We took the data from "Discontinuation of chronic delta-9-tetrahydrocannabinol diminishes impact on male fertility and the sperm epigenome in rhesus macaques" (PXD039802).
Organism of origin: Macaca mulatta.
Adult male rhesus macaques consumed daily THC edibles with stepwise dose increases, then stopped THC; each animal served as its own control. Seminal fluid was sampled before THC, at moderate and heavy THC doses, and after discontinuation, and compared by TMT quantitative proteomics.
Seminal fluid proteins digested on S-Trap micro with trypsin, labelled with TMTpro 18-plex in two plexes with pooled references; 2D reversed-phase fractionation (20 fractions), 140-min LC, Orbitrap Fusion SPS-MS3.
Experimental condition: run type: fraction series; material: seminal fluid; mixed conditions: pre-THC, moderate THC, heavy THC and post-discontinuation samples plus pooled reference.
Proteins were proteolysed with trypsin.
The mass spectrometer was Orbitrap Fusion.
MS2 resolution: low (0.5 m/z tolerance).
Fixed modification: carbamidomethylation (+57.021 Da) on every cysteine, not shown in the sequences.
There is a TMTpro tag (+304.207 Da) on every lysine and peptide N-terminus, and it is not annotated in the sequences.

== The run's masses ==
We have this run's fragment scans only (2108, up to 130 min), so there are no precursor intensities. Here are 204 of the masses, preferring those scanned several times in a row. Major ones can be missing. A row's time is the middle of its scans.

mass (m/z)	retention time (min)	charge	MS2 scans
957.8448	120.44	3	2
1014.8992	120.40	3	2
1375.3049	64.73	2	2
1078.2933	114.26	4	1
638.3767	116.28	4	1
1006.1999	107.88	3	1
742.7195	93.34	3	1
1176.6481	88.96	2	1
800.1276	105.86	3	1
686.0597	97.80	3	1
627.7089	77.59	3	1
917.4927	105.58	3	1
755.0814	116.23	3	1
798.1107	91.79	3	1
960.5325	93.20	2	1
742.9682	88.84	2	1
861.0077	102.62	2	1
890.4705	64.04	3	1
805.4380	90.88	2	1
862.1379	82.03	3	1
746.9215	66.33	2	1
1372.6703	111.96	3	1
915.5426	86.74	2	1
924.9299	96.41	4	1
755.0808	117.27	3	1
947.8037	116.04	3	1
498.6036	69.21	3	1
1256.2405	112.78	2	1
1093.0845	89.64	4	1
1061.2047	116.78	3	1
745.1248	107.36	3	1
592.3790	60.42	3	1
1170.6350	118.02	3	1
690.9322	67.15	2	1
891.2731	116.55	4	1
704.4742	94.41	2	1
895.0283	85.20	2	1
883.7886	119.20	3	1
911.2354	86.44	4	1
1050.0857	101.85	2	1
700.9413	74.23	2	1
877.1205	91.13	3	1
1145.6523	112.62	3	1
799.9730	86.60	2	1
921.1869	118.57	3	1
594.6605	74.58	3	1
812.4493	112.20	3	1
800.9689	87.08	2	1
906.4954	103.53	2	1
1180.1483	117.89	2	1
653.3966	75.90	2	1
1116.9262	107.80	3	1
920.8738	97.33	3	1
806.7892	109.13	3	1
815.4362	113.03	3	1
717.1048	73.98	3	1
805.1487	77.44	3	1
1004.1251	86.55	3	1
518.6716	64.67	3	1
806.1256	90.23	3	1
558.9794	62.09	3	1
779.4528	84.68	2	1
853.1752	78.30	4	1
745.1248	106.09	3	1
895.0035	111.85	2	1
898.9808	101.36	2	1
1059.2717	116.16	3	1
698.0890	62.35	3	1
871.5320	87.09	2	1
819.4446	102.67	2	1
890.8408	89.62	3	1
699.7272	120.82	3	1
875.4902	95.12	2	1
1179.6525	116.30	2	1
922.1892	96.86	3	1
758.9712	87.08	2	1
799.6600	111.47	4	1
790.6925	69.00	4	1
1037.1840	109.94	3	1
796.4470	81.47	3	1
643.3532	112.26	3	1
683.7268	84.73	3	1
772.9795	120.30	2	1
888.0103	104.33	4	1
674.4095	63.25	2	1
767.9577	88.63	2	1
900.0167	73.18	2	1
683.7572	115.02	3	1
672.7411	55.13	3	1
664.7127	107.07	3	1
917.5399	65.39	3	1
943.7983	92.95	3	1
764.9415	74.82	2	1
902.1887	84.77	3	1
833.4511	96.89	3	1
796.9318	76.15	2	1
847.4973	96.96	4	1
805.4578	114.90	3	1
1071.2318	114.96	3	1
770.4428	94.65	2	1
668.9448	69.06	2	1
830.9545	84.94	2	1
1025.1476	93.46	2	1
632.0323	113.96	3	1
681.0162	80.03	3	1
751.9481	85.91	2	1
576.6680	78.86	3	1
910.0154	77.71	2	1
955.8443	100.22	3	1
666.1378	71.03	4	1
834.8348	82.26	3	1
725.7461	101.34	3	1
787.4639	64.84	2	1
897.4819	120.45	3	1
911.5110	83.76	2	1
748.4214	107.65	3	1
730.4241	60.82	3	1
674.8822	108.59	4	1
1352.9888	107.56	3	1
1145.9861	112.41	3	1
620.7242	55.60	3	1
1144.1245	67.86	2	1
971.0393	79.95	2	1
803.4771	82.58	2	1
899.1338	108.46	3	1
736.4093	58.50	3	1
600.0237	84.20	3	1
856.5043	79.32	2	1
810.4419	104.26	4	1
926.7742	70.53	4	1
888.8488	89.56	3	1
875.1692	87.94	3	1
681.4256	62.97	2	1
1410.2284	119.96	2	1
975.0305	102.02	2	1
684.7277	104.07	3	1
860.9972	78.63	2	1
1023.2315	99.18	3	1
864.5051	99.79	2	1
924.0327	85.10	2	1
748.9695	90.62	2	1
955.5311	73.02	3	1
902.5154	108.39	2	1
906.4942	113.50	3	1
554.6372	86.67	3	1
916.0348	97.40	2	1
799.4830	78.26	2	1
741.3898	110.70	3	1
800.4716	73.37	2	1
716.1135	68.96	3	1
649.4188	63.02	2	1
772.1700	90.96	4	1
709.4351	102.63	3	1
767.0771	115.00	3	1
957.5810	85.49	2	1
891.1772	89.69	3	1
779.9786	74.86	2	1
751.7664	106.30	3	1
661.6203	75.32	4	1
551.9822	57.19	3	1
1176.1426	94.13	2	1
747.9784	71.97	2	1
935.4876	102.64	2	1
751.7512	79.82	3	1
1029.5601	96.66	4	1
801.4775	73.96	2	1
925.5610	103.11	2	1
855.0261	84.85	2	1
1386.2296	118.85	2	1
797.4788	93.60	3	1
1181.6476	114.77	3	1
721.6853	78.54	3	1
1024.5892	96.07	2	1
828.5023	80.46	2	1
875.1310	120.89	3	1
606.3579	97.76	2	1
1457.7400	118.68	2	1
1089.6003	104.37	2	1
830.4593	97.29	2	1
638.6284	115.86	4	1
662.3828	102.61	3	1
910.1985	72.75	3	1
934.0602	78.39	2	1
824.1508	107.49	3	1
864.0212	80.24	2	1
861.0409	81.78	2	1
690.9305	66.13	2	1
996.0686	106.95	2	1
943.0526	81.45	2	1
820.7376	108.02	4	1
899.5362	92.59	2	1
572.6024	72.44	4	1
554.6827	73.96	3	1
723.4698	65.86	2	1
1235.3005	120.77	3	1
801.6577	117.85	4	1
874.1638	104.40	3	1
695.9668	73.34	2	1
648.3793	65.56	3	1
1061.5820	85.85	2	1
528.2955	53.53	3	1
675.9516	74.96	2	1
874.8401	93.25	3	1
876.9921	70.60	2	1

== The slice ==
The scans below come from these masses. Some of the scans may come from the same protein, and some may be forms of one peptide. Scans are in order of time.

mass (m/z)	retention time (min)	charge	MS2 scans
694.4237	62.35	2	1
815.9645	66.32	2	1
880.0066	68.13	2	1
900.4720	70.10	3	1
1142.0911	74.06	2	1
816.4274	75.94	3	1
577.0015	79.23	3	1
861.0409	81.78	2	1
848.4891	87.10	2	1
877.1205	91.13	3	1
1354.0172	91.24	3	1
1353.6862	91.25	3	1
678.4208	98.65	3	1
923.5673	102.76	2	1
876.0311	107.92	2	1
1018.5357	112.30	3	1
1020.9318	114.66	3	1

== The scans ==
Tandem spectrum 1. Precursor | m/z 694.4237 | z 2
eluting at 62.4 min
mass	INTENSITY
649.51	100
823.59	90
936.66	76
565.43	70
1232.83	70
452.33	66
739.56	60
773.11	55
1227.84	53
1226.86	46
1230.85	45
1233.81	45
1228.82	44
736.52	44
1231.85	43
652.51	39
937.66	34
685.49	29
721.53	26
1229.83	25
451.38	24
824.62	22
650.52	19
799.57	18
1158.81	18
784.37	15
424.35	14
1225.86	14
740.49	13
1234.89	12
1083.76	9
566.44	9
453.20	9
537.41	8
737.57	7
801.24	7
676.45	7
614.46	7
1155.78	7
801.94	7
Hits:
* FISSPTK [secure, 99%]
From: Cation-independent mannose-6-phosphate receptor (IGF2R, F6RDI1)
Identified fragments:
* 451.38 = y1
* 649.51 = y3
* 736.52 = y4
* 823.59 = y5
* 936.66 = y6
* 452.33 = b1
* 565.43 = b2
* 652.51 = b3
* 739.56 = b4
* 721.53 = b4-H2O
* 424.35 = a1
* 537.41 = a2
* 685.49 = precursor-H2O++
* 453.20 = b1 isotope
* 566.44 = b2 isotope
* 650.52 = y3 isotope
* 737.57 = y4 isotope
* 740.49 = b4 isotope
* 824.62 = y5 isotope

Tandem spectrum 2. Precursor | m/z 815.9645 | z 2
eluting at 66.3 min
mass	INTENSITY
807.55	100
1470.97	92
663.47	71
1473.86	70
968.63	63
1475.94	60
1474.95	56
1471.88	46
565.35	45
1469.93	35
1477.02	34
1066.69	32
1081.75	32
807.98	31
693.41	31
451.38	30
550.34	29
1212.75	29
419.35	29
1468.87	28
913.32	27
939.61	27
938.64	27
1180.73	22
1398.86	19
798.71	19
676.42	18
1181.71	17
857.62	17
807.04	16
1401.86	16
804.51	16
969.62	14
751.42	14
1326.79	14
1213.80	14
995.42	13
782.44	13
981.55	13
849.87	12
Hits:
* NMLFQQNK [secure, 99%]
From: Long-chain-fatty-acid--CoA ligase ACSBG2 (ACSBG2, F6YKP9)
Identified fragments:
* 451.38 = y1
* 565.35 = y2
* 693.41 = y3
* 968.63 = y5
* 1081.75 = y6
* 1212.75 = y7
* 419.35 = b1
* 550.34 = b2
* 663.47 = b3
* 938.64 = b5
* 1066.69 = b6
* 1180.73 = b7
* 676.42 = y3-NH3
* 804.51 = y4-NH3
* 807.04 = precursor-H2O++
* 969.62 = y5 isotope
* 1181.71 = b7 isotope
* 1213.80 = y7 isotope

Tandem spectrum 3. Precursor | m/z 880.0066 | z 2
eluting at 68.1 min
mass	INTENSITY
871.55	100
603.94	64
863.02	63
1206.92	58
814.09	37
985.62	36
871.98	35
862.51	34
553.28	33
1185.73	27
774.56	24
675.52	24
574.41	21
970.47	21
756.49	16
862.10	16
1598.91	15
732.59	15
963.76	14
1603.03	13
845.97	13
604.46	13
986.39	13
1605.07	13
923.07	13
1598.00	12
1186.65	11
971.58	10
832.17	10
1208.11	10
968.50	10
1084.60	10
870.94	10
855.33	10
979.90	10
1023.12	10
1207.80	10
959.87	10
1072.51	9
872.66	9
Hits:
* GLVTVKPCYN [secure, 99%]
From: Glypican-4 (GPC4, G7NRL5)
Identified fragments:
* 553.28 = y4
* 985.62 = y5
* 1084.60 = y6
* 1185.73 = y7
* 574.41 = b3
* 675.52 = b4
* 774.56 = b5
* 1206.92 = b6
* 603.94 = b6++
* 732.59 = b8++
* 814.09 = b9++
* 968.50 = y5-NH3
* 756.49 = b5-H2O
* 870.94 = precursor-H2O++
* 871.98 = precursor-NH3++
* 1186.65 = y7 isotope
* 1207.80 = b6 isotope

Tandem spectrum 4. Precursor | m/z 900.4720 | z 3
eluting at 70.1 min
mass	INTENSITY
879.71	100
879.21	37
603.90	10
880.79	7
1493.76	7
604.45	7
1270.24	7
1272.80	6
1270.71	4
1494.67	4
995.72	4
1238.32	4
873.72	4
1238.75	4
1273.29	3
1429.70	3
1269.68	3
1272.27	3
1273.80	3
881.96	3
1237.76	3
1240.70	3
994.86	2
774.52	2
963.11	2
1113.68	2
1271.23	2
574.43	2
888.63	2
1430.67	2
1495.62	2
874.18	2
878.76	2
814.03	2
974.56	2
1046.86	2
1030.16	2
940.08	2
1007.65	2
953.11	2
Relative to scan 3, the neutral mass is about 940.40 Da heavier. Recurring here: that scan's b3, b5, b6++ and b9++. Shifted by that mass: scan 3's y4 to 1493.76 (y11 here).
Hits:
* GLVTVKPCYNYCSNIM(+15.99)R [probable, 90%]
From: Glypican-4 (GPC4, G7NRL5)
Identified fragments:
* 1493.76 = y11
* 574.43 = b3
* 774.52 = b5
* 603.90 = b6++
* 814.03 = b9++
* 1494.67 = y11 isotope

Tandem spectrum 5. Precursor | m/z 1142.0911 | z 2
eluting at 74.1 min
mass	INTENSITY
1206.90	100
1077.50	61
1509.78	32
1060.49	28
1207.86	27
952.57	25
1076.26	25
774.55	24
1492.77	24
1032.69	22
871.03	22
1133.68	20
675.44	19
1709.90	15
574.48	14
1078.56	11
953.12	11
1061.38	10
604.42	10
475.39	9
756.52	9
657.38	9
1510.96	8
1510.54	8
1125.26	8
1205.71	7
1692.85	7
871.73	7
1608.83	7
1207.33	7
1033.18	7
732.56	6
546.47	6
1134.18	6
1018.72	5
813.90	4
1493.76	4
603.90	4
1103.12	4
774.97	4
Relative to scan 3, the neutral mass is about 524.17 Da heavier. Shared peaks include scan 3's b3, b4, b5, b6 and b8++. Moved by the same mass, divided by the ion's charge: that scan's b9++ to 1076.26 (b13++ here), y4 to 1077.50 (y8 here), y5 to 1509.78 (y9 here), y6 to 1608.83 (y10 here), y7 to 1709.90 (y11 here).
Hits:
* GLVTVKPCYNYCSN [secure, 99%]
From: Glypican-4 (GPC4, G7NRL5)
Identified fragments:
* 657.38 = y5
* 1077.50 = y8
* 1509.78 = y9
* 1608.83 = y10
* 1709.90 = y11
* 475.39 = b2
* 574.48 = b3
* 675.44 = b4
* 774.55 = b5
* 1206.90 = b6
* 732.56 = b8++
* 871.03 = b10++
* 1032.69 = b12++
* 1076.26 = b13++
* 1060.49 = y8-NH3
* 1492.77 = y9-NH3
* 1692.85 = y11-NH3
* 756.52 = b5-H2O
* 546.47 = a3
* 952.57 = b11++ or y13-H2O++
* 1061.38 = y8-NH3 isotope
* 1078.56 = y8 isotope
* 1493.76 = y9-NH3 isotope

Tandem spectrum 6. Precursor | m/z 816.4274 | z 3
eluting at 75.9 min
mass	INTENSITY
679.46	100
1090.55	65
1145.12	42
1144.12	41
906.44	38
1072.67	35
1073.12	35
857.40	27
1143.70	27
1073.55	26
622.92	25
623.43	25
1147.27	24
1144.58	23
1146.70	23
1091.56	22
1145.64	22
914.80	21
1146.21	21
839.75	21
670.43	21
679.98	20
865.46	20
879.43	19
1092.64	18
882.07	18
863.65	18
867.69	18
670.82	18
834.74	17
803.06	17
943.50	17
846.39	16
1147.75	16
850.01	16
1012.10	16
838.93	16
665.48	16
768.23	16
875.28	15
Hits:
* KFWSSLPSNVCNDER [probable, 90%]
From: Glypican-4 (GPC4, G7NRL5)
Identified fragments:
* 906.44 = y7
* 1090.55 = y9
* 622.92 = b5++
* 679.46 = b6++
* 1072.67 = b13++
* 1091.56 = y9 isotope

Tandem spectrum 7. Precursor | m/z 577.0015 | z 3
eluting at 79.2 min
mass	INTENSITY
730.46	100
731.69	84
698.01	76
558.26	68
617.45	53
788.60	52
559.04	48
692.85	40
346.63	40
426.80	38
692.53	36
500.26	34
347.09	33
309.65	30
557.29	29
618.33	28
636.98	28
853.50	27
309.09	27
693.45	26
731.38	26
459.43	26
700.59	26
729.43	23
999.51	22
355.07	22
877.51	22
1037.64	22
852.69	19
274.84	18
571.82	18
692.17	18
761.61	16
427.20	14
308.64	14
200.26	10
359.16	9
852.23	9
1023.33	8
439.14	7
Hits:
* QLAIFCPHVALR [probable, 90%]
From: Exopolyphosphatase PRUNE1 (PRUNE1, F6T7I7)
Identified fragments:
* 359.16 = y3
* 692.53 = y6
* 346.63 = y6++
* 852.69 = y7
* 426.80 = y7++
* 999.51 = y8
* 500.26 = y8++
* 557.29 = y9++
* 617.45 = b3
* 730.46 = b4
* 877.51 = b5
* 439.14 = b5++
* 1037.64 = b6
* 618.33 = b3 isotope
* 731.38 = b4 isotope

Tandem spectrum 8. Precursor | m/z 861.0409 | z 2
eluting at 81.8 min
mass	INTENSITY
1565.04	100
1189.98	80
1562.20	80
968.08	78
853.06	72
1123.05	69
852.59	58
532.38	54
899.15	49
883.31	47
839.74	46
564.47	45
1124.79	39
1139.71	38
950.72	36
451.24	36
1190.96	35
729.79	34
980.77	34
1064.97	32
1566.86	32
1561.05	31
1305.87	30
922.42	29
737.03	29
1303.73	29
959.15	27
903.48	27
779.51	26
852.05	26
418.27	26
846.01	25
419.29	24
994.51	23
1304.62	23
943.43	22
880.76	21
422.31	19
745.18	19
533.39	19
Hits:
* LNPVNTTLLK [secure, 99%]
From: NDRG family member 3 (NDRG3, F6SHZ2)
Identified fragments:
* 451.24 = y1
* 564.47 = y2
* 1189.98 = y8
* 1303.73 = y9
* 418.27 = b1
* 532.38 = b2
* 943.43 = b6
* 1139.71 = b8-H2O
* 852.05 = precursor-H2O++
* 533.39 = b2 isotope
* 1190.96 = y8 isotope
* 1304.62 = y9 isotope

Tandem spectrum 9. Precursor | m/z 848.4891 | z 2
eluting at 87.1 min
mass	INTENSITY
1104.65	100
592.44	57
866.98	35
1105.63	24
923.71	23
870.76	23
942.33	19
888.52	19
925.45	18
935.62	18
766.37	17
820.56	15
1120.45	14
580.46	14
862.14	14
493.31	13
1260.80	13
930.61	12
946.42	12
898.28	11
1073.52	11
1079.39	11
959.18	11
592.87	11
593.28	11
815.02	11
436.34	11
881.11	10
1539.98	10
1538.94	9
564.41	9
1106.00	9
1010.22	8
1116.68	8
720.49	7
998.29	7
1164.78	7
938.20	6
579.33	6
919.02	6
Hits:
* MGVPQIWEK [probable, 95%]
From: Long-chain-fatty-acid--CoA ligase ACSBG2 (ACSBG2, F6YKP9)
Identified fragments:
* 580.46 = y2
* 766.37 = y3
* 1104.65 = y6
* 1260.80 = y8
* 436.34 = b1
* 493.31 = b2
* 592.44 = b3
* 930.61 = b6
* 1116.68 = b7
* 564.41 = a3
* 1105.63 = y6 isotope

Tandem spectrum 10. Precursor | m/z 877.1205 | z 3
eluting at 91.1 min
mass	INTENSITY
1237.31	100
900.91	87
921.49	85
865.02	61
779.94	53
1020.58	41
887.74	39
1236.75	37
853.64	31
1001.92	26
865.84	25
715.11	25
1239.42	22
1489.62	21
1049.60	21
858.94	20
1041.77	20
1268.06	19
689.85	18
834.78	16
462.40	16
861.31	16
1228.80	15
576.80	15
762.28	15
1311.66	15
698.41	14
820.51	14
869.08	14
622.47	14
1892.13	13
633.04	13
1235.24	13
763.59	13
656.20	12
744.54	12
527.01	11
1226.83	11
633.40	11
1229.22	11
Hits:
* KWEVLNFNQYYEACR isolated at M+1 [probable, 95%]
From: Long-chain-fatty-acid--CoA ligase ACSBG2 (ACSBG2, F6YKP9)
Identified fragments:
* 698.41 = y5
* 861.31 = y6
* 853.64 = y13++
* 462.40 = b2++
* 527.01 = b3++
* 576.80 = b4++
* 633.04 = b5++
* 689.85 = b6++
* 763.59 = b7++
* 820.51 = b8++
* 779.94 = y12-H2O++
* 1236.75 = a5

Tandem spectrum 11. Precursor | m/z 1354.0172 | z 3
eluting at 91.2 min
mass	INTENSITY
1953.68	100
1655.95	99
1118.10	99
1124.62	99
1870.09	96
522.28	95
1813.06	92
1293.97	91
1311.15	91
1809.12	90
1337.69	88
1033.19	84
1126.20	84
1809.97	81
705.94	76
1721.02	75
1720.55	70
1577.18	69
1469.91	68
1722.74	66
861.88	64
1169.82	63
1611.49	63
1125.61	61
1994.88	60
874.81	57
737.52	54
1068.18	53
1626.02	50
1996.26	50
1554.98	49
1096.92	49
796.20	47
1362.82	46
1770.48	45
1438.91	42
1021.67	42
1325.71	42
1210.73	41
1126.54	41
Hits:
* KYDFYINVCGPVSVSPCQPDSGACQ(+0.98)VAK [probable, 85%]
* KYDFYINVCGPVSVSPCQ(+0.98)PDSGACQVAK [outside chance, 5%]
These differ only in where the modification sits.
From: Cation-independent mannose-6-phosphate receptor (IGF2R, F6RDI1)
Identified fragments (top candidate):
* 522.28 = y2
* 1337.69 = y10
* 1626.02 = y12
* 1722.74 = y13
* 861.88 = y13++
* 1096.92 = y18++
* 737.52 = b1
* 1325.71 = b5
* 1438.91 = b6
* 1033.19 = b12++
* 1126.20 = b14++
* 1169.82 = b15++
* 1655.95 = b24++
* 1720.55 = b25++

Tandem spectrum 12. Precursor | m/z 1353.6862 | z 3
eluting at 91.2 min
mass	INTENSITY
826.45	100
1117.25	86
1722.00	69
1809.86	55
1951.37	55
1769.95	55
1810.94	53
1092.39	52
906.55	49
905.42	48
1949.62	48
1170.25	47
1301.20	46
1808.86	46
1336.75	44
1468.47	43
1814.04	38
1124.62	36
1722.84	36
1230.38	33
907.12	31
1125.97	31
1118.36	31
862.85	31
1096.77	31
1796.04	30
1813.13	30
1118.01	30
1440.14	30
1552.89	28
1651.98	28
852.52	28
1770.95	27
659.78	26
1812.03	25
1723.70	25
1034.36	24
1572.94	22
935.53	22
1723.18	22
Hits:
* KYDFYINVCGPVSVSPCQPDSGACQVAK [probable, 90%]
From: Cation-independent mannose-6-phosphate receptor (IGF2R, F6RDI1)
Identified fragments:
* 1124.62 = y8
* 1336.75 = y10
* 1722.00 = y13
* 1808.86 = y14
* 905.42 = y14++
* 1552.89 = b7
* 1651.98 = b8
* 826.45 = b8++
* 906.55 = b9++
* 1125.97 = b14++
* 1468.47 = b20++
* 1440.14 = y24-H2O++
* 1117.25 = b14-H2O++
* 1796.04 = b27-H2O++
* 1722.84 = y13 isotope
* 1809.86 = y14 isotope

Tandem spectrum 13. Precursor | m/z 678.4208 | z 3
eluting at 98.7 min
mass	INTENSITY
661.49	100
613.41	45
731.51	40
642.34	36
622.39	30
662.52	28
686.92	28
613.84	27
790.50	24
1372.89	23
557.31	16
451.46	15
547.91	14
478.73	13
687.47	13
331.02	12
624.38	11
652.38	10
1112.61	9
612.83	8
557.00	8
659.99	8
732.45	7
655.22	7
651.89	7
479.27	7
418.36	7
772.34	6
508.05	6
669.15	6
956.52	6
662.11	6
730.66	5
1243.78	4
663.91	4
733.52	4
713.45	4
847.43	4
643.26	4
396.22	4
Hits:
* ILSIPQSSLEPLK [secure, 99%]
From: Long-chain-fatty-acid--CoA ligase ACSBG2 (ACSBG2, F6YKP9)
Identified fragments:
* 451.46 = y1
* 661.49 = y3
* 790.50 = y4
* 652.38 = y9++
* 418.36 = b1
* 731.51 = b4
* 956.52 = b6
* 478.73 = b6++
* 1243.78 = b9
* 622.39 = b9++
* 1372.89 = b10
* 686.92 = b10++
* 713.45 = b4-H2O
* 1112.61 = b8-H2O
* 557.00 = b8-H2O++
* 613.41 = b9-H2O++
* 732.45 = b4 isotope

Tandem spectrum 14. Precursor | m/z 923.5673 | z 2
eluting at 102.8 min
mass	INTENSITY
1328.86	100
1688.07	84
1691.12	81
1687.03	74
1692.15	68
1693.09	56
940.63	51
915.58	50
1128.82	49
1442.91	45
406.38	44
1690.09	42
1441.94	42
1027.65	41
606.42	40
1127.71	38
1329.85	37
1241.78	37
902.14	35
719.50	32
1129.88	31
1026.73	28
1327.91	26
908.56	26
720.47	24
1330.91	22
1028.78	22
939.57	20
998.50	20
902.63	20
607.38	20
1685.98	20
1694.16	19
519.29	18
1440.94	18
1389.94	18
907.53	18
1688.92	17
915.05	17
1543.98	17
Hits:
* TISLTSPSLALAVIR [probable, 90%]
From: Adhesion G-protein coupled receptor G2 (EGK_20311, A0A8J8Y8Z3)
Identified fragments:
* 939.57 = y9
* 1026.73 = y10
* 1127.71 = y11
* 1327.91 = y13
* 1440.94 = y14
* 406.38 = b1
* 519.29 = b2
* 606.42 = b3
* 719.50 = b4
* 907.53 = b6
* 1441.94 = b12-H2O
* 607.38 = b3 isotope

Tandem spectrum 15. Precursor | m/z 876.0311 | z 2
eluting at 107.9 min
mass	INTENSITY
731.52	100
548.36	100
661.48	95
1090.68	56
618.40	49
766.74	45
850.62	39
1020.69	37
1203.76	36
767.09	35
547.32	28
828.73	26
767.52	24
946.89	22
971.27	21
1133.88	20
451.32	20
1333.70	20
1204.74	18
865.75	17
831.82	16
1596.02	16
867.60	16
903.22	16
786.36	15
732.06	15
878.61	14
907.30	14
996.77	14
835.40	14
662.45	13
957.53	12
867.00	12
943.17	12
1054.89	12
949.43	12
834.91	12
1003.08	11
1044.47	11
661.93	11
Hits:
* LEALFPDLPK [secure, 99%]
From: Exopolyphosphatase PRUNE1 (PRUNE1, F6T7I7)
Identified fragments:
* 451.32 = y1
* 548.36 = y2
* 661.48 = y3
* 1020.69 = y6
* 1133.88 = y7
* 1204.74 = y8
* 1333.70 = y9
* 547.32 = b2
* 618.40 = b3
* 731.52 = b4
* 878.61 = b5
* 1090.68 = b7
* 1203.76 = b8
* 957.53 = b6-H2O

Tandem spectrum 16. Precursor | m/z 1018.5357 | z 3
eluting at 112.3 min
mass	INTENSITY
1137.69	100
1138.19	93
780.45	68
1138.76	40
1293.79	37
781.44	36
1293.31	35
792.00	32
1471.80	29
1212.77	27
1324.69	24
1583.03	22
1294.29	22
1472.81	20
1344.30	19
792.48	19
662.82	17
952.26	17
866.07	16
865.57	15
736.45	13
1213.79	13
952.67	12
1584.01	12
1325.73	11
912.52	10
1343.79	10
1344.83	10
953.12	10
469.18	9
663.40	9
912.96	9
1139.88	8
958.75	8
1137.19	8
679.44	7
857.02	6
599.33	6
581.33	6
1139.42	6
Hits:
* ITCPNVDGYFPSSVKPTITWY [probable, 90%]
From: Interleukin-1 receptor accessory protein (IL1RAP, P59822)
Identified fragments:
* 469.18 = y3
* 780.45 = y6
* 1212.77 = y7
* 1583.03 = y11
* 792.00 = y11++
* 865.57 = y12++
* 679.44 = b3
* 581.33 = b8++
* 1324.69 = b9
* 1471.80 = b10
* 736.45 = b10++
* 1137.69 = b15++
* 1293.31 = b18++
* 1343.79 = b19++
* 912.52 = b14-H2O++
* 781.44 = y6 isotope
* 1213.79 = y7 isotope
* 1325.73 = b9 isotope
* 1472.81 = b10 isotope
* 1584.01 = y11 isotope

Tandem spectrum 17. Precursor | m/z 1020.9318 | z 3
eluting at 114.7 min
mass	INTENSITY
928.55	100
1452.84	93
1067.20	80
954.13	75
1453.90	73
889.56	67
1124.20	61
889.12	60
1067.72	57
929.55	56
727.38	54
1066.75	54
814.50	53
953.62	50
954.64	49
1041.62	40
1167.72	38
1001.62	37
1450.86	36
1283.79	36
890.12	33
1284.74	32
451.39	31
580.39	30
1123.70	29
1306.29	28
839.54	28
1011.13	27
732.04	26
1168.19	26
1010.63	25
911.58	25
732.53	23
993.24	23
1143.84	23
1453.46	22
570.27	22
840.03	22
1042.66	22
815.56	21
Hits:
* LIKEELQ(+0.98)SQVELLNSFEK [uncertain, 40%]
* LIKEELQSQ(+0.98)VELLNSFEK [outside chance, 30%]
* LIKEELQSQVELLNSFEK isolated at M+1 [outside chance, 25%]
From: Tripeptidyl-peptidase 2 (TPP2, F7HFA8)
Identified fragments (top candidate):
* 451.39 = y1
* 580.39 = y2
* 727.38 = y3
* 814.50 = y4
* 928.55 = y5
* 1041.62 = y6
* 1283.79 = y8
* 732.53 = b7++
* 840.03 = b9++
* 889.56 = b10++
* 954.13 = b11++
* 1010.63 = b12++
* 1067.20 = b13++
* 1124.20 = b14++
* 1167.72 = b15++
* 1001.62 = b12-H2O++
* 911.58 = y13-H2O++ or y5-NH3
* 815.56 = y4 isotope
* 929.55 = y5 isotope
* 1042.66 = y6 isotope
* 1284.74 = y8 isotope

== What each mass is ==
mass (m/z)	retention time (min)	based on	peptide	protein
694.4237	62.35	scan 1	FISSPTK	IGF2R
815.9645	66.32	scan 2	NMLFQQNK	ACSBG2
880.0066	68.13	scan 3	GLVTVKPCYN	GPC4
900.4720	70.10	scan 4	GLVTVKPCYNYCSNIM(+15.99)R	GPC4
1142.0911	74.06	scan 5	GLVTVKPCYNYCSN	GPC4
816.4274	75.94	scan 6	KFWSSLPSNVCNDER	GPC4
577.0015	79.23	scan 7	QLAIFCPHVALR	PRUNE1
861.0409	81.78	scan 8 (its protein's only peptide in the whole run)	LNPVNTTLLK	NDRG3 (rests on one peptide)
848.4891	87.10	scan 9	MGVPQIWEK	ACSBG2
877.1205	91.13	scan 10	KWEVLNFNQYYEACR isolated at M+1	ACSBG2
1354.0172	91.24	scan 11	KYDFYINVCGPVSVSPCQPDSGACQ(+0.98)VAK (site uncertain)	IGF2R
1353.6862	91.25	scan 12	KYDFYINVCGPVSVSPCQPDSGACQVAK	IGF2R
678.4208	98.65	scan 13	ILSIPQSSLEPLK	ACSBG2
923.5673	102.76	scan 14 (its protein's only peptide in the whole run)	TISLTSPSLALAVIR	Adhesion G-protein coupled receptor G2 (A0A8J8Y8Z3) (rests on one peptide)
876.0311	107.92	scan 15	LEALFPDLPK	PRUNE1
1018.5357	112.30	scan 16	ITCPNVDGYFPSSVKPTITWY	IL1RAP
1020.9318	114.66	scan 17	LIKEELQ(+0.98)SQVELLNSFEK (modification uncertain)	TPP2

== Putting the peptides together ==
- Scans 1, 11 and 12: 2 peptides of Cation-independent mannose-6-phosphate receptor (IGF2R, F6RDI1). These scans cover residues 551-557 and 656-683 of its 2491 residues.
- Scans 2, 9, 10 and 13: 4 peptides of Long-chain-fatty-acid--CoA ligase ACSBG2 (ACSBG2, F6YKP9). These scans cover residues 77-91, 137-149, 288-296 and 421-428 of its 637 residues.
- Scans 3, 4, 5 and 6: 4 peptides of Glypican-4 (GPC4, G7NRL5). These scans cover residues 259-275 and 398-412 of its 556 residues.
- Scans 7 and 15: 2 peptides of Exopolyphosphatase PRUNE1 (PRUNE1, F6T7I7). These scans cover residues 201-210 and 298-309 of its 453 residues.